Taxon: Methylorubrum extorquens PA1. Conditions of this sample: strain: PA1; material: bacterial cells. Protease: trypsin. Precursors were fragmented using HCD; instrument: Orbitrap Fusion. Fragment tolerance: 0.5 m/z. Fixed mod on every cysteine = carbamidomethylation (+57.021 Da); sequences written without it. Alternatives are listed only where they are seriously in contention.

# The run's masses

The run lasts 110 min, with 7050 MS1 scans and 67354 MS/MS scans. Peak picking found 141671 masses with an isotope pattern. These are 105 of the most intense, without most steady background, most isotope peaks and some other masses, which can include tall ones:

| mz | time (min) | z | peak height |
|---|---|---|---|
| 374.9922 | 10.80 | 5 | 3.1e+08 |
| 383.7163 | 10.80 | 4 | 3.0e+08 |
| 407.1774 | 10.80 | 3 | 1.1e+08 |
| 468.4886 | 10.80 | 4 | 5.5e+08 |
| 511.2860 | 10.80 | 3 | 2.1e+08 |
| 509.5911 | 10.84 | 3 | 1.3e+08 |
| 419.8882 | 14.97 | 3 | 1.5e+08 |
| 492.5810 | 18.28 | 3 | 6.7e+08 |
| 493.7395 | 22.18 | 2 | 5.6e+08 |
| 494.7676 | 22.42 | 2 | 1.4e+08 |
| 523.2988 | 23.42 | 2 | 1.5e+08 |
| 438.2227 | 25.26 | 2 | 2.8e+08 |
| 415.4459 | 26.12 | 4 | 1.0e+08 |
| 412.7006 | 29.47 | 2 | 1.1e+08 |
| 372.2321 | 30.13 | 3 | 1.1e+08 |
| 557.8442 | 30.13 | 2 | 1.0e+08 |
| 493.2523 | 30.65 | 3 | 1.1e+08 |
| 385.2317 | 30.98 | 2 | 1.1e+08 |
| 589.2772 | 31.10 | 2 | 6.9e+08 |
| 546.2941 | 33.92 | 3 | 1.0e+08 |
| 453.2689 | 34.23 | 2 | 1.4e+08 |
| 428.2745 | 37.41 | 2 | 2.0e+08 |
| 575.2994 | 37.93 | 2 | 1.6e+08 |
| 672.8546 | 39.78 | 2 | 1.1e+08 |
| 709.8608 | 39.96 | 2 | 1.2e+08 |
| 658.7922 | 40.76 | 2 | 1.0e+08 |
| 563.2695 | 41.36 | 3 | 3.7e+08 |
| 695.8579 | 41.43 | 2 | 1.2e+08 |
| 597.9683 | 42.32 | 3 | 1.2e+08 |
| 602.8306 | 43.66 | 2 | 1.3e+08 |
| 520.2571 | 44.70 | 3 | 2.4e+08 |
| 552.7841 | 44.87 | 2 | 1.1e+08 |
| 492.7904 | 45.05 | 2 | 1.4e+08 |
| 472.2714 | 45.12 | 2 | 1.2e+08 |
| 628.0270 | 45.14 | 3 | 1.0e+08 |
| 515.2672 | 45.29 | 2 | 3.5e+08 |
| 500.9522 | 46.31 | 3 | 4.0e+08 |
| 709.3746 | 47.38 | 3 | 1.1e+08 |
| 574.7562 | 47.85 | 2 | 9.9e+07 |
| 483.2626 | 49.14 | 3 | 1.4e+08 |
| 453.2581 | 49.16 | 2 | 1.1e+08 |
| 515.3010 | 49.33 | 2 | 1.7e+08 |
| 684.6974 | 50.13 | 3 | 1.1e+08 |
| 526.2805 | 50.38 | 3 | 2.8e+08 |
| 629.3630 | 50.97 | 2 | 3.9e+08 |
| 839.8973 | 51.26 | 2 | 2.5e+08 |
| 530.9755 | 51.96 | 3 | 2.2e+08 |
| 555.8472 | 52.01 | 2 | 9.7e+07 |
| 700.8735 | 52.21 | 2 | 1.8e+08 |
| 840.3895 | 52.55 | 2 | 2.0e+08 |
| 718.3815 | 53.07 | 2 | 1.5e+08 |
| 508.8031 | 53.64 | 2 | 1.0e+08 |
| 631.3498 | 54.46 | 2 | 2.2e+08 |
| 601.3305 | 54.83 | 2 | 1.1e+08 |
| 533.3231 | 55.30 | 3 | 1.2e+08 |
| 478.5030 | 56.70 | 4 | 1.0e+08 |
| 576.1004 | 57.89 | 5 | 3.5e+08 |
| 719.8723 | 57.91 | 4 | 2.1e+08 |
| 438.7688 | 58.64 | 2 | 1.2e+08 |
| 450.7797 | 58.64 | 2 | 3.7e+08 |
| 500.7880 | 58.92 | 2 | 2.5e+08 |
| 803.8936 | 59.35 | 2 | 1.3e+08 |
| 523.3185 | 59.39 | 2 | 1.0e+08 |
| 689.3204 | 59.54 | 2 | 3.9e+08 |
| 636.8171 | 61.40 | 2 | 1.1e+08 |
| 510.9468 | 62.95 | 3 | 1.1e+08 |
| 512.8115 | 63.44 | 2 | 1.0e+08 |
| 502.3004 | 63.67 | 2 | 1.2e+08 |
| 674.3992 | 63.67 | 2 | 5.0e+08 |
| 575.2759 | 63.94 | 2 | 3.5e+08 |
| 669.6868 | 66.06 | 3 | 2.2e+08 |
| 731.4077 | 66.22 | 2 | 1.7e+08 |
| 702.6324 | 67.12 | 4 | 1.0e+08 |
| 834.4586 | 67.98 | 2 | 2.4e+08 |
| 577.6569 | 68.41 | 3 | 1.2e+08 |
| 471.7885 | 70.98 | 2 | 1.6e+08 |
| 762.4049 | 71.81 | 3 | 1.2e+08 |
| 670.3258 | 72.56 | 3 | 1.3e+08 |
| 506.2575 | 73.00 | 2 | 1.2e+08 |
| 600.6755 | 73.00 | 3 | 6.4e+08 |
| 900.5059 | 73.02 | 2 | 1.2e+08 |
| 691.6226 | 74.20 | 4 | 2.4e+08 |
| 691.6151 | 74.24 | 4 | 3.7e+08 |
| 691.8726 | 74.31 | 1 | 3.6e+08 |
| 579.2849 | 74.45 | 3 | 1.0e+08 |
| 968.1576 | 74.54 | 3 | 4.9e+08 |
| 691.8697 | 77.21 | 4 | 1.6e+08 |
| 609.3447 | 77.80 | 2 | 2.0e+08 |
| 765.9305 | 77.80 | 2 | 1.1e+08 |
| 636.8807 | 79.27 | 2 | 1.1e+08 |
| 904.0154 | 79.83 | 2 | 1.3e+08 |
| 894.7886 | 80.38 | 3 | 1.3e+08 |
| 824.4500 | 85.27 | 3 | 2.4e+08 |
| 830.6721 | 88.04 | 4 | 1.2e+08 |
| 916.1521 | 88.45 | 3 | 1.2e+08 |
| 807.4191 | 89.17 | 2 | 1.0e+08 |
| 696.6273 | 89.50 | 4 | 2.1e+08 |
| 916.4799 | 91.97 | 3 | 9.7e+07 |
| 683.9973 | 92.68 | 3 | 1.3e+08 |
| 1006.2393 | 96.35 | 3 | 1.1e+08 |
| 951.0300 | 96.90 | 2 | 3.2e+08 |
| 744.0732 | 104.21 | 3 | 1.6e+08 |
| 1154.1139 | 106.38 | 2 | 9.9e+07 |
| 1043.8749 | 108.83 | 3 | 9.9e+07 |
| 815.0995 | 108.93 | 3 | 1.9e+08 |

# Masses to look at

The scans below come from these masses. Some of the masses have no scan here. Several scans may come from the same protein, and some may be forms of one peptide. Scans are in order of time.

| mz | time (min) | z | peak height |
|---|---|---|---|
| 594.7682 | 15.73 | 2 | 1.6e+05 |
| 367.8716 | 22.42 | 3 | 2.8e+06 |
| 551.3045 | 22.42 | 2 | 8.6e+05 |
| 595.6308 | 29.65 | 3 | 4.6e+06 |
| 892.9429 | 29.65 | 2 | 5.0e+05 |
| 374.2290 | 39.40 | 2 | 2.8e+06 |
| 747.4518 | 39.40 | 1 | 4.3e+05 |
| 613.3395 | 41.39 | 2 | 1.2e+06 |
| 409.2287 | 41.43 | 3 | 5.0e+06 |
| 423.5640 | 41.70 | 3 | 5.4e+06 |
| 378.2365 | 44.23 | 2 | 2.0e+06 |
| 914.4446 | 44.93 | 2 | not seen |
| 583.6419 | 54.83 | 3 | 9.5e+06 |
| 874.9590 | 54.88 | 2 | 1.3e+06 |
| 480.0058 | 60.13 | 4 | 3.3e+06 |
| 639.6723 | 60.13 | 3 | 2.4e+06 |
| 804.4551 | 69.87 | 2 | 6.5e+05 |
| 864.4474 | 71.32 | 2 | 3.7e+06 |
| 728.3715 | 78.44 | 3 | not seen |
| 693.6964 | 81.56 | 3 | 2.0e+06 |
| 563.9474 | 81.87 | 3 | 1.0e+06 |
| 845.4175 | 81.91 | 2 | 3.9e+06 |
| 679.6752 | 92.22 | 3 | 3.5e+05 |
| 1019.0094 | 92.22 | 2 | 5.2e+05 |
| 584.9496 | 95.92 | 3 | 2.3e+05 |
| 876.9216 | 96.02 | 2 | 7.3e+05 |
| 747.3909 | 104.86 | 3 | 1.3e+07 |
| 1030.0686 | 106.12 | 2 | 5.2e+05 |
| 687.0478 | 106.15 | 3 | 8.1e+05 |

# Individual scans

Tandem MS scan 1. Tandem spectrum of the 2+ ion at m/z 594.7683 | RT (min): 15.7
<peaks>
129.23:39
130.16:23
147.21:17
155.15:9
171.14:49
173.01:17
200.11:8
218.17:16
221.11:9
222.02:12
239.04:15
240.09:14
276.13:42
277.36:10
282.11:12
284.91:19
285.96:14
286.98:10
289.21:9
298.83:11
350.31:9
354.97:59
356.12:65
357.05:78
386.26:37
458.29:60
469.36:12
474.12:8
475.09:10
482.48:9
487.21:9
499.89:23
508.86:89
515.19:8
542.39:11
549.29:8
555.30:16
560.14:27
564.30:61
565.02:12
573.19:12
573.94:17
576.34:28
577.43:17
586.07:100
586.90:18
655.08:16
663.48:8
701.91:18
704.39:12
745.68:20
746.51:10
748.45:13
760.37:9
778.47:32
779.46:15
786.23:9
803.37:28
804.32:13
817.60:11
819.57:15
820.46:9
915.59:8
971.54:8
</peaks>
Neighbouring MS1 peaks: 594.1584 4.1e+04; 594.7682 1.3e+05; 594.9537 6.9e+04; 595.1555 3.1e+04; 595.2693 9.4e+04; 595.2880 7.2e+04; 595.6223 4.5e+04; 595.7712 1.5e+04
Ion assignments: 147.21 y1 | 218.17 y2 | 289.21 y3 | 386.26 y4 | 549.29 y5 | 663.48 y6 | 778.47 y7 | 915.59 y8 | 458.29 y8++ | 508.86 y9++ | 173.01 b1 | 803.37 b6 | 971.54 b8 | 129.23 y1-H2O | 586.07 p-H2O++ | 779.46 y7 iso1 | 804.32 b6 iso1
Shortlist:
  [+43.0058]-ETHDNYPAAK	0.45
  another sequence or form	0.55

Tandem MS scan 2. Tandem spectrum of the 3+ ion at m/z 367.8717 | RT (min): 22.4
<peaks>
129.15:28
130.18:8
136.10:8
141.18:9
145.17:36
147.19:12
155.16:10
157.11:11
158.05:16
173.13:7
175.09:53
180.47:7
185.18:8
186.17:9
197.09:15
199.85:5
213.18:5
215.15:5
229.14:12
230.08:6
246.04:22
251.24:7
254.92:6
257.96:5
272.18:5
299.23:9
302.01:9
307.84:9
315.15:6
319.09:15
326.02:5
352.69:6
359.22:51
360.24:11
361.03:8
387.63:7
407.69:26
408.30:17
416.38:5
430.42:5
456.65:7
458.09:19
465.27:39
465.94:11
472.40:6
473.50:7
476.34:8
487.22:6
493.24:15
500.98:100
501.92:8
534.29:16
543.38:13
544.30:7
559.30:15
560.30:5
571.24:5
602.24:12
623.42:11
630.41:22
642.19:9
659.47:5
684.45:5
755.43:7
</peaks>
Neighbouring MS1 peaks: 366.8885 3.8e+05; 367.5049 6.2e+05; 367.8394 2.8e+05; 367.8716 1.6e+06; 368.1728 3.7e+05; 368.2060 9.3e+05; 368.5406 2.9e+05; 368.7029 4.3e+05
Ion assignments: 175.09 y1 | 246.04 y2 | 359.22 y3 | 472.40 y4 | 543.38 y5 | 407.69 y7++ | 465.27 y8++ | 500.98 y9++ | 173.13 b2 | 559.30 b5 | 630.41 b6 | 157.11 y1-H2O | 158.05 y1-NH3 | 229.14 y2-NH3 | 155.16 b2-H2O | 145.17 a2 | 360.24 y3 iso1 | 560.30 b5 iso1
Shortlist:
  TADRDALLAR	0.99

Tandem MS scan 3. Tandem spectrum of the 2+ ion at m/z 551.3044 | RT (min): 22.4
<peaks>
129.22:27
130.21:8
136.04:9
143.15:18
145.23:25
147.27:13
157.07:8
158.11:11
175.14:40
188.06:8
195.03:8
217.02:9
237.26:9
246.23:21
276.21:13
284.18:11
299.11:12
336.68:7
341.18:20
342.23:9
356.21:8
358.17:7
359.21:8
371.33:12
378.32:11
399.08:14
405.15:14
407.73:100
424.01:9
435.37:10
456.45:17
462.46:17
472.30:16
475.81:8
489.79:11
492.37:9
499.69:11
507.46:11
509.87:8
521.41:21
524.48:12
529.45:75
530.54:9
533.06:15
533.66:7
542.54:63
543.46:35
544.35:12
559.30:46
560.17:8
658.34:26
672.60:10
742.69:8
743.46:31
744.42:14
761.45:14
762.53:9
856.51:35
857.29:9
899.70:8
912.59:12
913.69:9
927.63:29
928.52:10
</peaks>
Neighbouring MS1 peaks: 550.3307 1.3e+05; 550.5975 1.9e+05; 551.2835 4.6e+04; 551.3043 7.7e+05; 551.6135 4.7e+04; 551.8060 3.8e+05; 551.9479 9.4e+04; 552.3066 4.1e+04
Same neutral mass as scan 2, in a different charge state and at about the same time. The peaks in common include that scan's b5, y1, y2, y3, y4, y5 and y7++.
Ion assignments: 175.14 y1 | 246.23 y2 | 359.21 y3 | 472.30 y4 | 543.46 y5 | 658.34 y6 | 407.73 y7++ | 559.30 b5 | 743.46 b7 | 856.51 b8 | 927.63 b9 | 158.11 y1-NH3 | 912.59 y8-NH3 | 145.23 a2 | 542.54 p-H2O++ | 544.35 y5 iso1 | 560.17 b5 iso1 | 744.42 b7 iso1 | 928.52 b9 iso1
Shortlist:
  TADRDALLAR	0.99

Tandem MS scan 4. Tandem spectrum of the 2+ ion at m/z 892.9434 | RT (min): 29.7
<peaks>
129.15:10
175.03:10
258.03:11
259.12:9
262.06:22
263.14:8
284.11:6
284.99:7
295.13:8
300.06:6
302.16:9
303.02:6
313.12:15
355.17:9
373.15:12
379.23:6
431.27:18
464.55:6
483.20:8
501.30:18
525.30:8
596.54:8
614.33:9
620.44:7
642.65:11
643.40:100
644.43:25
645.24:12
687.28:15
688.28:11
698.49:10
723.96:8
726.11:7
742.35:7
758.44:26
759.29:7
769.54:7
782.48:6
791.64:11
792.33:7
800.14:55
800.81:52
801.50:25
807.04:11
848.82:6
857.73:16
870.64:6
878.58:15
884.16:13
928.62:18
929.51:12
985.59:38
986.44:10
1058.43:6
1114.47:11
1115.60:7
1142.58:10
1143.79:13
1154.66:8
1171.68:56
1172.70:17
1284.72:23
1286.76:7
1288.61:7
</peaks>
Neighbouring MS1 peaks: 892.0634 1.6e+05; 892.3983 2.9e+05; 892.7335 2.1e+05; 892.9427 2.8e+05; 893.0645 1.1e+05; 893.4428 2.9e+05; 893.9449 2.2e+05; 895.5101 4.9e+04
Ion assignments: 175.03 y1 | 431.27 y3 | 643.40 y5 | 758.44 y6 | 985.59 y9 | 1114.47 y10 | 1171.68 y11 | 1284.72 y12 | 807.04 y15++ | 302.16 b3 | 373.15 b4 | 501.30 b5 | 614.33 b6 | 800.14 b8 | 1142.58 b12 | 1154.66 y11-NH3 | 284.11 b3-H2O | 355.17 b4-H2O | 483.20 b5-H2O | 596.54 b6-H2O | 782.48 b8-H2O | 857.73 y16++ or y7 | 928.62 y8 or b10 | 884.16 p-H2O++ | 644.43 y5 iso1 | 759.29 y6 iso1 | 986.44 y9 iso1 | 1115.60 y10 iso1 | 1172.70 y11 iso1
Shortlist:
  ATEAQLGEGAVDPDQKR	0.99

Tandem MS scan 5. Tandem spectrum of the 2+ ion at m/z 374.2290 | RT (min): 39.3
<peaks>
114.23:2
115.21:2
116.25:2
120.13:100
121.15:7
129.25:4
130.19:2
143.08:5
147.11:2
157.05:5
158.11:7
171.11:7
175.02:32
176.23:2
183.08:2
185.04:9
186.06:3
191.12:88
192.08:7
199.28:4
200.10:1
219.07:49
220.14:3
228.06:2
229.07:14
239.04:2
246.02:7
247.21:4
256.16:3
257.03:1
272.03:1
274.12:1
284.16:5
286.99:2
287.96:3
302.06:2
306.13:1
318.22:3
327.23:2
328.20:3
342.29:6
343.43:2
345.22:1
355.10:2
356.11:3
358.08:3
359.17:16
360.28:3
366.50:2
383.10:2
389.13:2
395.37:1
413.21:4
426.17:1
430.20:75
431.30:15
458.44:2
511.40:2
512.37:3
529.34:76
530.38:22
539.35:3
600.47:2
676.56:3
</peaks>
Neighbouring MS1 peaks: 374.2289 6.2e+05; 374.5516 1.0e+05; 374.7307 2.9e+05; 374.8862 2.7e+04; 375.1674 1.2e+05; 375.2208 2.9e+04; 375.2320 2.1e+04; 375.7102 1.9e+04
Ion assignments: 175.02 y1 | 246.02 y2 | 359.17 y3 | 430.20 y4 | 529.34 y5 | 219.07 b2 | 318.22 b3 | 157.05 y1-H2O | 158.11 y1-NH3 | 229.07 y2-NH3 | 413.21 y4-NH3 | 191.12 a2 | 120.13 Imm-F | 360.28 y3 iso1 | 431.30 y4 iso1 | 530.38 y5 iso1
Shortlist:
  AFVALAR	0.99

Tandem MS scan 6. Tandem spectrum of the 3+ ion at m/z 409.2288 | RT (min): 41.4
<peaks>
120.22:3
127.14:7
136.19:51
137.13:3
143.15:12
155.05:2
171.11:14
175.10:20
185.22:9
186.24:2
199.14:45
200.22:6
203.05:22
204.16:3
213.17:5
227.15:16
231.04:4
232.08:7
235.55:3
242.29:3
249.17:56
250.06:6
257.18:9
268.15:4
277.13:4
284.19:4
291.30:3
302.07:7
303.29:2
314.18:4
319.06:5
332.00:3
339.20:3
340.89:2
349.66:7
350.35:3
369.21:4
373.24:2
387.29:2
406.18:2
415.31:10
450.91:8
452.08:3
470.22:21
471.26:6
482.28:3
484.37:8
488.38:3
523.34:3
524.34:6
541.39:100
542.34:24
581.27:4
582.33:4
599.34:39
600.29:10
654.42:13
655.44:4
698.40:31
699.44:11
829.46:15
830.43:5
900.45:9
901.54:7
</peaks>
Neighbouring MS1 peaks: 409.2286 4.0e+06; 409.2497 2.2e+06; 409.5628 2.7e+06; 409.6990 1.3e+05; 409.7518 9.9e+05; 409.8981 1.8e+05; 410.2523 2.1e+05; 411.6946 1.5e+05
Ion assignments: 175.10 y1 | 232.08 y2 | 369.21 y3 | 185.22 y3++ | 470.22 y4 | 599.34 y5 | 698.40 y6 | 349.66 y6++ | 829.46 y7 | 415.31 y7++ | 900.45 y8 | 450.91 y8++ | 227.15 b2 | 314.18 b6++ | 581.27 y5-H2O | 199.14 a2 | 471.26 y4 iso1 | 600.29 y5 iso1 | 699.44 y6 iso1 | 830.43 y7 iso1
Shortlist:
  LLVAMVETHGR	0.99

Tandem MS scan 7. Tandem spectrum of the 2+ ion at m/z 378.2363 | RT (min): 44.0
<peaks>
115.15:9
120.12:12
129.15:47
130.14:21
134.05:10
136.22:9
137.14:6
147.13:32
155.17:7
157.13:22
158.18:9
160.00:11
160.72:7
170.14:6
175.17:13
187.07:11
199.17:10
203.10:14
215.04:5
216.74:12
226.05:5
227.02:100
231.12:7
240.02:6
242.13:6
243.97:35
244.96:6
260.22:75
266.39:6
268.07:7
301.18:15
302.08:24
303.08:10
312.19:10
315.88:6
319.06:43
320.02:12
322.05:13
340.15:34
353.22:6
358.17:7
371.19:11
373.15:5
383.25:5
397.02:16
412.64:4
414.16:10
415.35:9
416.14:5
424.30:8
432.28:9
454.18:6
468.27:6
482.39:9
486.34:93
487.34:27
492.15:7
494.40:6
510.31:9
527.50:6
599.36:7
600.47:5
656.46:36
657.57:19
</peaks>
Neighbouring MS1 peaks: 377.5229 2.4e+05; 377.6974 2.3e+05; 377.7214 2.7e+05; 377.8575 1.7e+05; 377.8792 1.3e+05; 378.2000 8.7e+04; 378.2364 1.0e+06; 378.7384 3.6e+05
Ion assignments: 147.13 y1 | 260.22 y2 | 486.34 y4 | 243.97 y4++ | 599.36 y5 | 656.46 y6 | 157.13 b2 | 129.15 a2 | 487.34 y4 iso1 | 657.57 y6 iso1
Shortlist:
  VGLPEIK	0.98

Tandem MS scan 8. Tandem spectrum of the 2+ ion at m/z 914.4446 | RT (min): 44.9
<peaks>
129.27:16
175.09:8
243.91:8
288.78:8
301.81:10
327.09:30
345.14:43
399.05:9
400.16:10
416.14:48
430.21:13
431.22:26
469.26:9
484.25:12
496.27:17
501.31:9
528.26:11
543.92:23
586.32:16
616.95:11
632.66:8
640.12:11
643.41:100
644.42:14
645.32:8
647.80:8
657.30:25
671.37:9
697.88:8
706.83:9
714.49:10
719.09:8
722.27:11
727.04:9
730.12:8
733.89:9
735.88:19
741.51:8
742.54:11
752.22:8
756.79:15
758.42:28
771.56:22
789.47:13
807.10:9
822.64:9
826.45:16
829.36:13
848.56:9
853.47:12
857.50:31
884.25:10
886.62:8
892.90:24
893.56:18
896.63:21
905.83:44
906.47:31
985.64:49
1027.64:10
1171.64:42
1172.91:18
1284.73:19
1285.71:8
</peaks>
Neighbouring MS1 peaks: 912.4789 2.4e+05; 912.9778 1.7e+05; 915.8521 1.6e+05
Compared with scan 4, this peptide measures about 43.00 Da heavier. The peaks in common include scan 4's y1, y3, y5, y6, y9, y11, y12 and y15++. Moved by the same mass: that scan's b3 to 345.14, b4 to 416.14, b6 to 657.30.
Ion assignments: 175.09 y1 | 431.22 y3 | 643.41 y5 | 758.42 y6 | 857.50 y7 | 985.64 y9 | 1171.64 y11 | 586.32 y11++ | 1284.73 y12 | 706.83 y13++ | 742.54 y14++ | 807.10 y15++ | 345.14 b3 | 416.14 b4 | 657.30 b6 | 714.49 b7 | 327.09 b3-H2O | 826.45 b8-NH3 | 905.83 p-H2O++ | 644.42 y5 iso1 | 1285.71 y12 iso1
Shortlist:
  [+43.0058]-ATEAQLGEGAVDPDQKR	0.85
  another sequence or form	0.15

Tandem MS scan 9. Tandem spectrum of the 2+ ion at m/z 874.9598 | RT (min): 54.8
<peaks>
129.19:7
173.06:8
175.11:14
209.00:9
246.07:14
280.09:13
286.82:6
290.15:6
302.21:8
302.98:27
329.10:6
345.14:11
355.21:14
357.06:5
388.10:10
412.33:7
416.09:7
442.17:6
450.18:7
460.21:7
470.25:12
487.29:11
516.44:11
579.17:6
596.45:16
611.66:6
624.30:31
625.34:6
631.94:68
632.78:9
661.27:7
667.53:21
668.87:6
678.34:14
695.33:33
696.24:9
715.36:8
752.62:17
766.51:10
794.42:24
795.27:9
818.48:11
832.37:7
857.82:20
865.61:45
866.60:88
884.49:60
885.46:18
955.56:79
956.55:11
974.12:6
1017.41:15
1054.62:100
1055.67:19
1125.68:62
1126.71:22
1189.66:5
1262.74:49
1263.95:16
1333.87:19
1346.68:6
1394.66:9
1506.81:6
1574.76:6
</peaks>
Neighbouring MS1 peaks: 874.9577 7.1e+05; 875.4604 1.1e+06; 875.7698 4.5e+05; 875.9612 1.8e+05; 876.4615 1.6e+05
Ion assignments: 175.11 y1 | 516.44 y4 | 884.49 y8 | 955.56 y9 | 1054.62 y10 | 1125.68 y11 | 1262.74 y12 | 631.94 y12++ | 1333.87 y13 | 667.53 y13++ | 752.62 y15++ | 246.07 b2 | 416.09 b4 | 487.29 b5 | 624.30 b6 | 695.33 b7 | 794.42 b8 | 1346.68 b14 | 1574.76 b16 | 470.25 b5-NH3 | 678.34 b7-NH3 | 596.45 a6 | 625.34 b6 iso1 | 696.24 b7 iso1 | 795.27 b8 iso1 | 885.46 y8 iso1 | 956.55 y9 iso1 | 1055.67 y10 iso1 | 1126.71 y11 iso1
Shortlist:
  NMGLAHAVAPAAEIVER	0.99

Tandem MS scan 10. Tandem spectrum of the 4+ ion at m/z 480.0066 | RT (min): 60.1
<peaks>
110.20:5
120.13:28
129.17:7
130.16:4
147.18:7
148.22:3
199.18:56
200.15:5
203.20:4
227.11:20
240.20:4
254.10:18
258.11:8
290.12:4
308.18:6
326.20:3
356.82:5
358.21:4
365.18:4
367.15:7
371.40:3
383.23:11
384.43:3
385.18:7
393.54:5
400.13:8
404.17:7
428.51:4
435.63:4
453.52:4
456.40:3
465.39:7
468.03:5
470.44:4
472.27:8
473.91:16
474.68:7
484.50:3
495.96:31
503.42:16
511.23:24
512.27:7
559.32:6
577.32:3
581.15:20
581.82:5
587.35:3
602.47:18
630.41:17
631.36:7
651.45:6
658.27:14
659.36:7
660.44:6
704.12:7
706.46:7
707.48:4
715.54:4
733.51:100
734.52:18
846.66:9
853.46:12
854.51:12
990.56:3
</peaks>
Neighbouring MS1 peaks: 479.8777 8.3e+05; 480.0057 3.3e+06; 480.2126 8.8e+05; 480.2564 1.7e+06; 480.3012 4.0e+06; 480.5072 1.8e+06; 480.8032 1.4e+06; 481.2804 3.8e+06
Ion assignments: 147.18 y1 | 472.27 y4 | 559.32 y5 | 706.46 y6 | 853.46 y7 | 990.56 y8 | 495.96 y8++ | 581.15 y10++ | 630.41 y11++ | 254.10 b2 | 383.23 b3 | 511.23 b4 | 658.27 b5 | 258.11 y2-H2O | 358.21 y3-NH3 | 365.18 b3-H2O | 110.20 Imm-H | 120.13 Imm-F | 512.27 b4 iso1 | 659.36 b5 iso1
Shortlist:
  RPEQFVGIHFFSPVEK	0.99

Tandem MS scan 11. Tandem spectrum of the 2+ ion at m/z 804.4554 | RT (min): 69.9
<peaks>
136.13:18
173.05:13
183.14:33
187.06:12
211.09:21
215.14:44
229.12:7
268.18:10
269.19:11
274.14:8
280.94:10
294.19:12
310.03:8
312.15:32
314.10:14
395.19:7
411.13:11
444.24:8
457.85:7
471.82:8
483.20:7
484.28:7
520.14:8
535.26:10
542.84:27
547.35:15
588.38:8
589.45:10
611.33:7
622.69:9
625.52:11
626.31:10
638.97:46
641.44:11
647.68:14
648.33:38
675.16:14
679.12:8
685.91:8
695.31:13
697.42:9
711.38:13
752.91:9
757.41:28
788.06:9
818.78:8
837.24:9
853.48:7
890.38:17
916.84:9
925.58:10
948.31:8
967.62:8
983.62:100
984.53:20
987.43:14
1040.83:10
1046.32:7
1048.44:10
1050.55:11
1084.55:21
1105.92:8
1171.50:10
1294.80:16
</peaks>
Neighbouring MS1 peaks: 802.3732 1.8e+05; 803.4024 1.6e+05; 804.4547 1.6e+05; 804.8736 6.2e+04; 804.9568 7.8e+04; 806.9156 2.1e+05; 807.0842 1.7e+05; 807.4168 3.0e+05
Ion assignments: 547.35 y5 | 757.41 y7 | 983.62 y9 | 1084.55 y10 | 542.84 y10++ | 1294.80 y12 | 648.33 y12++ | 697.42 y13++ | 215.14 b2 | 314.10 b3 | 411.13 b4 | 625.52 b6 | 948.31 b9 | 483.20 y9-H2O++ | 638.97 y12-H2O++ | 187.06 a2 | 984.53 y9 iso1
Shortlist:
  TLVPLTPEPITAAER	0.95

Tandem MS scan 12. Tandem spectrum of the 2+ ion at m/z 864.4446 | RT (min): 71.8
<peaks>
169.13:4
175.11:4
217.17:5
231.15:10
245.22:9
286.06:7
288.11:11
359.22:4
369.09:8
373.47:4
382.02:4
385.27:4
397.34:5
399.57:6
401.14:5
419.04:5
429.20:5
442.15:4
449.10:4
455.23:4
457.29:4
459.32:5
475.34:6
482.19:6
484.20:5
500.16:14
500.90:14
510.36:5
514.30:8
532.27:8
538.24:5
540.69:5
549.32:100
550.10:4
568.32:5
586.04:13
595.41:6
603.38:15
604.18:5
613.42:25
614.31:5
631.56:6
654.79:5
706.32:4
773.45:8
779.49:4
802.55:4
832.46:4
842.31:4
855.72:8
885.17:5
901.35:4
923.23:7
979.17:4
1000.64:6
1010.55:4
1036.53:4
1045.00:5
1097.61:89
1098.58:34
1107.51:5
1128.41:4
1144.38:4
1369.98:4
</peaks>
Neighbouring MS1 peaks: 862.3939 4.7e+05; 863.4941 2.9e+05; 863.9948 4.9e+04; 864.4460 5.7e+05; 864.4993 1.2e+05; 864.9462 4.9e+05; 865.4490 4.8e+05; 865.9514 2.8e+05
Ion assignments: 175.11 y1 | 459.32 y4 | 832.46 y7 | 1000.64 y9 | 500.90 y9++ | 1097.61 y10 | 549.32 y10++ | 245.22 b2 | 475.34 b4 | 532.27 b5 | 457.29 b4-H2O | 514.30 b5-H2O | 613.42 b6-H2O | 217.17 a2 | 603.38 a6 | 855.72 p-H2O++ | 614.31 b6-H2O iso1 | 1098.58 y10 iso1
Shortlist:
  MLTEGVPPAMIENVAR	0.99

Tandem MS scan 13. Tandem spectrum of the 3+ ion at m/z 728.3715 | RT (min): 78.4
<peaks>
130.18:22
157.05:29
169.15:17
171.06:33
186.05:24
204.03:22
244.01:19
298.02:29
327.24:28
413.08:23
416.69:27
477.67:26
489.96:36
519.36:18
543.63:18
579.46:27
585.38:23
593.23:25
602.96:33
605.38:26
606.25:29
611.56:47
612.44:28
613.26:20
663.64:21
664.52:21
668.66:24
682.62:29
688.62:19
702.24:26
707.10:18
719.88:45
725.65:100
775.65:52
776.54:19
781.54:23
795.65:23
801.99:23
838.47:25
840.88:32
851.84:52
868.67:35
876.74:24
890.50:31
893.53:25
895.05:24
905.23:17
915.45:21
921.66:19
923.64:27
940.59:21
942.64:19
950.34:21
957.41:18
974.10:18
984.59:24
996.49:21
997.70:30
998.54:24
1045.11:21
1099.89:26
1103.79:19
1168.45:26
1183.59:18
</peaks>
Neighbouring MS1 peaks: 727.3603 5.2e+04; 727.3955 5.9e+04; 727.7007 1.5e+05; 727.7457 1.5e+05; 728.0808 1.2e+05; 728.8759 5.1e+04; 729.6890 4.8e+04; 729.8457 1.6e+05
Ion assignments: no assignments
Shortlist: none found

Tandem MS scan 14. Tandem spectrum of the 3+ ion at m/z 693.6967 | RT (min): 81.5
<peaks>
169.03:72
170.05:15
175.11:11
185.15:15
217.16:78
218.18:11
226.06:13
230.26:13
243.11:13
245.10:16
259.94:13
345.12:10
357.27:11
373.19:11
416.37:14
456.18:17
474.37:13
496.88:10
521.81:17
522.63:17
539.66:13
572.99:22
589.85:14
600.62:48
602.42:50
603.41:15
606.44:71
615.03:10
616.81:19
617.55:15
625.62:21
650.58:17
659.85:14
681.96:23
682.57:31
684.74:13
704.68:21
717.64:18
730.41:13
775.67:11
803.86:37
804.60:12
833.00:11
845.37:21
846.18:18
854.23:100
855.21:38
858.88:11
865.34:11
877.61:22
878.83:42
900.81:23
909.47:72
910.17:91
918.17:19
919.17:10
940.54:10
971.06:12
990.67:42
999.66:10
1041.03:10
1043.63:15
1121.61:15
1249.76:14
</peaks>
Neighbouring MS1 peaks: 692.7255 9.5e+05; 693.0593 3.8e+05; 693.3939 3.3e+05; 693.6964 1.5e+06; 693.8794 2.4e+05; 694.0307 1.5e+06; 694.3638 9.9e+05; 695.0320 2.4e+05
Ion assignments: 175.11 y1 | 416.37 y3 | 602.42 y5 | 730.41 y6 | 877.61 y7 | 990.67 y8 | 1121.61 y9 | 1249.76 y10 | 625.62 y10++ | 681.96 y11++ | 717.64 y12++ | 803.86 y14++ | 854.23 y15++ | 918.17 y16++ | 245.10 b2 | 373.19 b3 | 474.37 b4 | 940.54 b9-H2O | 217.16 a2 | 603.41 y5 iso1
Shortlist:
  LMQTGDALQMLFKGEQIR	0.99

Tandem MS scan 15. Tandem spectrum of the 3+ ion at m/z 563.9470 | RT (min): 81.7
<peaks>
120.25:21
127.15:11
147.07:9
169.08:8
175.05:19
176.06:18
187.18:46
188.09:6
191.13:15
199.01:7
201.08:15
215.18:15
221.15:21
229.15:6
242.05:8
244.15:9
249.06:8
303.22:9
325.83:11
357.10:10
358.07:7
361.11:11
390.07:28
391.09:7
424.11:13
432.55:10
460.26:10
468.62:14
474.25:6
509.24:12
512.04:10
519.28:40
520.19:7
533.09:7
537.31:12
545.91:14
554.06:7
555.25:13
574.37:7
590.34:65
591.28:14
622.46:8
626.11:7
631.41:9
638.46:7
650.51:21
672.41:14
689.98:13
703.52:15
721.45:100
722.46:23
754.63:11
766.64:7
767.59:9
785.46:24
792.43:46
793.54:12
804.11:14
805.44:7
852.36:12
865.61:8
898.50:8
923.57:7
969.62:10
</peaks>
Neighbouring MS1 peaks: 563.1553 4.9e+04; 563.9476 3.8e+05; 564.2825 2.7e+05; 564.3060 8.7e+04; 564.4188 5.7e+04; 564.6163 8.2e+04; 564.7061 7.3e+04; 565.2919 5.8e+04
Ion assignments: 175.05 y1 | 303.22 y3 | 519.28 y5 | 590.34 y6 | 792.43 y8 | 249.06 b2 | 672.41 b6 | 785.46 b7 | 898.50 b8 | 969.62 b9 | 229.15 y2-NH3 | 221.15 a2 | 721.45 y7 or y14++ | 520.19 y5 iso1 | 591.28 y6 iso1 | 793.54 y8 iso1
Shortlist:
  FTPPDNLLAMAESGAR	0.99

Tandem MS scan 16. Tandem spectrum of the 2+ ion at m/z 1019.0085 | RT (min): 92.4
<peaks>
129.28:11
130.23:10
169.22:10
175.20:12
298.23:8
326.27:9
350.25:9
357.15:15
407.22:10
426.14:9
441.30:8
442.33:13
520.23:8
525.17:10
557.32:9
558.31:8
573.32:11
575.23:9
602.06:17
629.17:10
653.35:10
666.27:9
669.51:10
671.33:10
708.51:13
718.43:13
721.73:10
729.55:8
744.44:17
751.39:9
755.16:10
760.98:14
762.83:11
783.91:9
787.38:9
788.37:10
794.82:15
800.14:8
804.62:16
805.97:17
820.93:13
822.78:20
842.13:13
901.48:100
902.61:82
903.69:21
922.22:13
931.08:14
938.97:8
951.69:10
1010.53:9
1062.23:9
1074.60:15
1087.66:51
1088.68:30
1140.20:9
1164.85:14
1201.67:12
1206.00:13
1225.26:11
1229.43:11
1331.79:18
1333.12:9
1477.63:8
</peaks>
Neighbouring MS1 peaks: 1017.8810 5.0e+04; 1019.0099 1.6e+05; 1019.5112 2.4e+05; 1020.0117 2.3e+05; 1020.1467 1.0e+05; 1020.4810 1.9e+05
Ion assignments: 175.20 y1 | 804.62 y7 | 901.48 y8 | 1087.66 y9 | 1331.79 y11 | 350.25 b3 | 575.23 b6 | 557.32 b6-H2O | 1088.68 y9 iso1
Shortlist:
  VYSPAGMMIWPPANAIYR	0.90

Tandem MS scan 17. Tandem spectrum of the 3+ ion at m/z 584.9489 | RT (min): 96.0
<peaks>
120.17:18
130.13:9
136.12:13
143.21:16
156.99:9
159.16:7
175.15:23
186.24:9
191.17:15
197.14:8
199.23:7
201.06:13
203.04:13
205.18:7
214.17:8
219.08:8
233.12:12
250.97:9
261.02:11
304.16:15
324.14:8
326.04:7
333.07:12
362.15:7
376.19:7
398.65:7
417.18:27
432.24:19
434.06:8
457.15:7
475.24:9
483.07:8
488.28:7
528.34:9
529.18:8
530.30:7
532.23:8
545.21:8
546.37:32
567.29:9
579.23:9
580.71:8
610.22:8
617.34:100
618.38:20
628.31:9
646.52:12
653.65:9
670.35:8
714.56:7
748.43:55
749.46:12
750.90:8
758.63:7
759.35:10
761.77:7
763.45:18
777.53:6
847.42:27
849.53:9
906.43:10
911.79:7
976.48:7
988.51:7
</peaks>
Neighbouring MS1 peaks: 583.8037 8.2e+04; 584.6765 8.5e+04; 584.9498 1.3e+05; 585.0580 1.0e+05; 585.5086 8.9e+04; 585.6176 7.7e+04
Ion assignments: 175.15 y1 | 304.16 y2 | 417.18 y3 | 546.37 y4 | 617.34 y5 | 748.43 y6 | 847.42 y7 | 976.48 y8 | 219.08 b2 | 333.07 b3 | 432.24 b4 | 545.21 b5 | 906.43 b8 | 201.06 b2-H2O | 628.31 b6-H2O | 988.51 b9-NH3 | 191.17 a2 | 528.34 y4-H2O or b5-NH3 | 579.23 p-H2O+++ | 749.46 y6 iso1
Shortlist:
  SMNVITMEVMAELER	0.99

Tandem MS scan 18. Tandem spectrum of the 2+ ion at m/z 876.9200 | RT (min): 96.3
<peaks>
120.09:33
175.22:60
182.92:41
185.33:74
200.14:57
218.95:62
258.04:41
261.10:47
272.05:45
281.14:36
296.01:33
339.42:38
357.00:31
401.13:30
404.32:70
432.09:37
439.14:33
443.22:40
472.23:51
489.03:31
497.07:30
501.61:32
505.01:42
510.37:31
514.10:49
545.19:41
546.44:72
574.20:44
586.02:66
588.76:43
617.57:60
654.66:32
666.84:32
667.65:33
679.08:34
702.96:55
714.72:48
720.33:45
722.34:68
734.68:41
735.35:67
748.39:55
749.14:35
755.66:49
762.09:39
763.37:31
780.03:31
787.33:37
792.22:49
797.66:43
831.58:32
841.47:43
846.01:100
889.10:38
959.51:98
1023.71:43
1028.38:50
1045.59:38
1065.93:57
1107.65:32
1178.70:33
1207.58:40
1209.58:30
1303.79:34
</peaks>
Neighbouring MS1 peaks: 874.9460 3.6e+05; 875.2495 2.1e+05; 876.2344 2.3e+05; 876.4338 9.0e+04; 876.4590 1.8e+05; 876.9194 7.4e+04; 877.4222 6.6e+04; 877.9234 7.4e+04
The same neutral mass as scan 17, at another charge and at about the same time. The peaks in common include that scan's b4, b5, y1, y4, y5 and y6.
Ion assignments: 175.22 y1 | 546.44 y4 | 617.57 y5 | 748.39 y6 | 489.03 y8++ | 1107.65 y9 | 432.09 b4 | 545.19 b5 | 1207.58 b11
Shortlist:
  SMNVITMEVMAELER	0.99

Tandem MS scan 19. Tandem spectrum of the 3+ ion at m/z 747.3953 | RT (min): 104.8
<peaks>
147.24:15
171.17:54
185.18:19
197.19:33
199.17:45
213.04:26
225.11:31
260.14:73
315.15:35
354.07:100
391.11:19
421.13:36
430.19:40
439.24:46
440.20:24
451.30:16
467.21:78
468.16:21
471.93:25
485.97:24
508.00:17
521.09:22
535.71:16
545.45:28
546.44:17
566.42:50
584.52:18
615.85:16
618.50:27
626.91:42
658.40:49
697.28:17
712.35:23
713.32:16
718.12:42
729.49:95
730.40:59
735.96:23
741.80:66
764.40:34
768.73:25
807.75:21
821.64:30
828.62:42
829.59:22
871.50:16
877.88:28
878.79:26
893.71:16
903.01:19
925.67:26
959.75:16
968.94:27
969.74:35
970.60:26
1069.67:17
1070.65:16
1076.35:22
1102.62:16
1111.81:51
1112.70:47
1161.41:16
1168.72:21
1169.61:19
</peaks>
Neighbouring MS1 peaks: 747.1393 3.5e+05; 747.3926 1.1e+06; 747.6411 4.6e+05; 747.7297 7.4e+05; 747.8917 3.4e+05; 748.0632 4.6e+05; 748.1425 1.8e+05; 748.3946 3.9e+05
Ion assignments: 147.24 y1 | 430.19 y4 | 545.45 y5 | 658.40 y6 | 729.49 y7 | 828.62 y8 | 925.67 y18++ | 391.11 b4 | 1168.72 b12 | 185.18 b2-H2O | 260.14 y2 or b3 | 741.80 p-H2O+++ | 829.59 y8 iso1 | 1169.61 b12 iso1
Shortlist:
  MAGMPVGPLSLNDEVALDLGLK	0.90

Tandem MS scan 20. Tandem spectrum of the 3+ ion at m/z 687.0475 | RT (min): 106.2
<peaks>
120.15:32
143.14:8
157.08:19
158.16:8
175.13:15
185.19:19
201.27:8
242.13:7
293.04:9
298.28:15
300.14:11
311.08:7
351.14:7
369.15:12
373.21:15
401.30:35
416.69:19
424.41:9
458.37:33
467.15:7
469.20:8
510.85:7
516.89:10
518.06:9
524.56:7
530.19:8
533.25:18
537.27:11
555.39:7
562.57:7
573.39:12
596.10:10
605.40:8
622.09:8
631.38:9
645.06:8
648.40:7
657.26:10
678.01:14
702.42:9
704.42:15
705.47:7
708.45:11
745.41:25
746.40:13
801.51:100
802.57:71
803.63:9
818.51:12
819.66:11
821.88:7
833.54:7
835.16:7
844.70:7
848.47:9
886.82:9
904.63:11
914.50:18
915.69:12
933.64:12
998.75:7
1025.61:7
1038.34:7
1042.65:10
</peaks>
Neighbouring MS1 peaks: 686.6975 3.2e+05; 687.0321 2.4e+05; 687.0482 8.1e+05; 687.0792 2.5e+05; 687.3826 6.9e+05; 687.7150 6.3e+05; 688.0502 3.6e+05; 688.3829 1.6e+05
Ion assignments: 175.13 y1 | 458.37 y4 | 573.39 y5 | 704.42 y6 | 801.51 y7 | 401.30 y7++ | 914.50 y8 | 1042.65 y9 | 185.19 b2 | 298.28 b3 | 424.41 b8++ | 904.63 b9 | 886.82 b17++ | 1025.61 y9-NH3 | 157.08 y1-H2O or a2 | 705.47 y6 iso1 | 915.69 y8 iso1
Shortlist:
  AILASVYEGLQLPMDLGLR	0.99

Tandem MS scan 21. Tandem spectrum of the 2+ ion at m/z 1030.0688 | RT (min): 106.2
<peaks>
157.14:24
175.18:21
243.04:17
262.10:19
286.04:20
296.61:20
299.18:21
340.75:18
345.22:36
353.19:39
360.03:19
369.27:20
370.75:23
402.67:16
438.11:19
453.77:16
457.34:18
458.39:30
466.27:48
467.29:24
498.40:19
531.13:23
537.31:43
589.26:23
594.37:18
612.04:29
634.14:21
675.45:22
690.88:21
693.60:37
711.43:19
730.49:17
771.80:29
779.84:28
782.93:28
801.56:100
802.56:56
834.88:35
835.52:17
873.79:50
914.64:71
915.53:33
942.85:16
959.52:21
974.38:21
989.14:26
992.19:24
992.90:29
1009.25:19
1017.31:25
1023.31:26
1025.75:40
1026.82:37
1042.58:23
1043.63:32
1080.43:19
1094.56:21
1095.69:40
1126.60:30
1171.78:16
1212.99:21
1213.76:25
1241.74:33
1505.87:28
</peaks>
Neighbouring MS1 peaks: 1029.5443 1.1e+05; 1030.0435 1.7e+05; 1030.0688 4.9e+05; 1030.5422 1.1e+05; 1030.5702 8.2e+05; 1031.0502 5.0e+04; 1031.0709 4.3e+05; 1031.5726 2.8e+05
Same neutral mass as scan 20, at another charge and at about the same time. Recurring here: scan 20's y1, y4, y7, y8 and y9.
Ion assignments: 175.18 y1 | 345.22 y3 | 458.39 y4 | 801.56 y7 | 914.64 y8 | 1042.58 y9 | 1212.99 y11 | 369.27 b4 | 537.31 b6-H2O | 1241.74 b12-NH3 | 157.14 a2 or y1-H2O | 802.56 y7 iso1 | 915.53 y8 iso1
Shortlist:
  AILASVYEGLQLPMDLGLR	0.99

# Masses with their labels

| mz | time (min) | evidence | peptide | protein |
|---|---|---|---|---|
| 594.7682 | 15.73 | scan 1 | [+43.0058]-ETHDNYPAAK (only a guess) | enoyl-CoA hydratase (A0A1S1P2N7), if the peptide is right |
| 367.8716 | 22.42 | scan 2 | TADRDALLAR | enoyl-CoA hydratase (A0A1S1P2N7) |
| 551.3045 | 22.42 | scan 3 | TADRDALLAR | enoyl-CoA hydratase (A0A1S1P2N7) |
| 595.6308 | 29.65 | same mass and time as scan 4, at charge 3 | ATEAQLGEGAVDPDQKR | enoyl-CoA hydratase (A0A1S1P2N7) |
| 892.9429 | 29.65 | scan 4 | ATEAQLGEGAVDPDQKR | enoyl-CoA hydratase (A0A1S1P2N7) |
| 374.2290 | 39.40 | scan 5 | AFVALAR | enoyl-CoA hydratase (A0A1S1P2N7) |
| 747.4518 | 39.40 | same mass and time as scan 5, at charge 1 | AFVALAR | enoyl-CoA hydratase (A0A1S1P2N7) |
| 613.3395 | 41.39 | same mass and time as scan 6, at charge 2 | LLVAMVETHGR | enoyl-CoA hydratase (A0A1S1P2N7) |
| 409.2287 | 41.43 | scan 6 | LLVAMVETHGR | enoyl-CoA hydratase (A0A1S1P2N7) |
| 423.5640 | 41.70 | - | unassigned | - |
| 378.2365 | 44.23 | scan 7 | VGLPEIK | enoyl-CoA hydratase (A0A1S1P2N7) |
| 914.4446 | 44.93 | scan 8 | [+43.0058]-ATEAQLGEGAVDPDQKR | enoyl-CoA hydratase (A0A1S1P2N7) |
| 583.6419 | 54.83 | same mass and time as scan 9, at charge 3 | NMGLAHAVAPAAEIVER | enoyl-CoA hydratase (A0A1S1P2N7) |
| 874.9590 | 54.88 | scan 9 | NMGLAHAVAPAAEIVER | enoyl-CoA hydratase (A0A1S1P2N7) |
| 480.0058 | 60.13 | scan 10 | RPEQFVGIHFFSPVEK | enoyl-CoA hydratase (A0A1S1P2N7) |
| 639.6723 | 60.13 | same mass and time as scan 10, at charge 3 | RPEQFVGIHFFSPVEK | enoyl-CoA hydratase (A0A1S1P2N7) |
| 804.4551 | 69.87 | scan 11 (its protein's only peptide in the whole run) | TLVPLTPEPITAAER | Phospholipase D (A0AAX3WI39) (rests on one peptide) |
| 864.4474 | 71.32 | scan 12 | MLTEGVPPAMIENVAR | enoyl-CoA hydratase (A0A1S1P2N7) |
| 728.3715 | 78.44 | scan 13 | unassigned | - |
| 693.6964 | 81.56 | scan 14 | LMQTGDALQMLFKGEQIR | enoyl-CoA hydratase (A0A1S1P2N7) |
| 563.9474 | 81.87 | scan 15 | FTPPDNLLAMAESGAR | a variant or close relative of enoyl-CoA hydratase (A0A1S1P2N7) |
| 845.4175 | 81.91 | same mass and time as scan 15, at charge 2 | FTPPDNLLAMAESGAR | a variant or close relative of enoyl-CoA hydratase (A0A1S1P2N7) |
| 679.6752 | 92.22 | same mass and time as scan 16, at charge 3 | VYSPAGMMIWPPANAIYR | enoyl-CoA hydratase (A0A1S1P2N7) |
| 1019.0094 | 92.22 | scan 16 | VYSPAGMMIWPPANAIYR | enoyl-CoA hydratase (A0A1S1P2N7) |
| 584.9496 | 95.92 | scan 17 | SMNVITMEVMAELER | enoyl-CoA hydratase (A0A1S1P2N7) |
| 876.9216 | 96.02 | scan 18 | SMNVITMEVMAELER | enoyl-CoA hydratase (A0A1S1P2N7) |
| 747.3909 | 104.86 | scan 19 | MAGMPVGPLSLNDEVALDLGLK | enoyl-CoA hydratase (A0A1S1P2N7) |
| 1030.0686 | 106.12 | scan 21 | AILASVYEGLQLPMDLGLR | enoyl-CoA hydratase (A0A1S1P2N7) |
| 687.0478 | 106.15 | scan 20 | AILASVYEGLQLPMDLGLR | enoyl-CoA hydratase (A0A1S1P2N7) |

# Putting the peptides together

- Scans 2, 3, 4, 5, 6, 7, 8, 9, 10, 12, 14, 15, 16, 17, 18, 19, 20 and 21: 14 peptides of enoyl-CoA hydratase (BK022_15555, A0A1S1P2N7, Methylorubrum extorquens) or of its close relatives. Scan 1 may belong here too.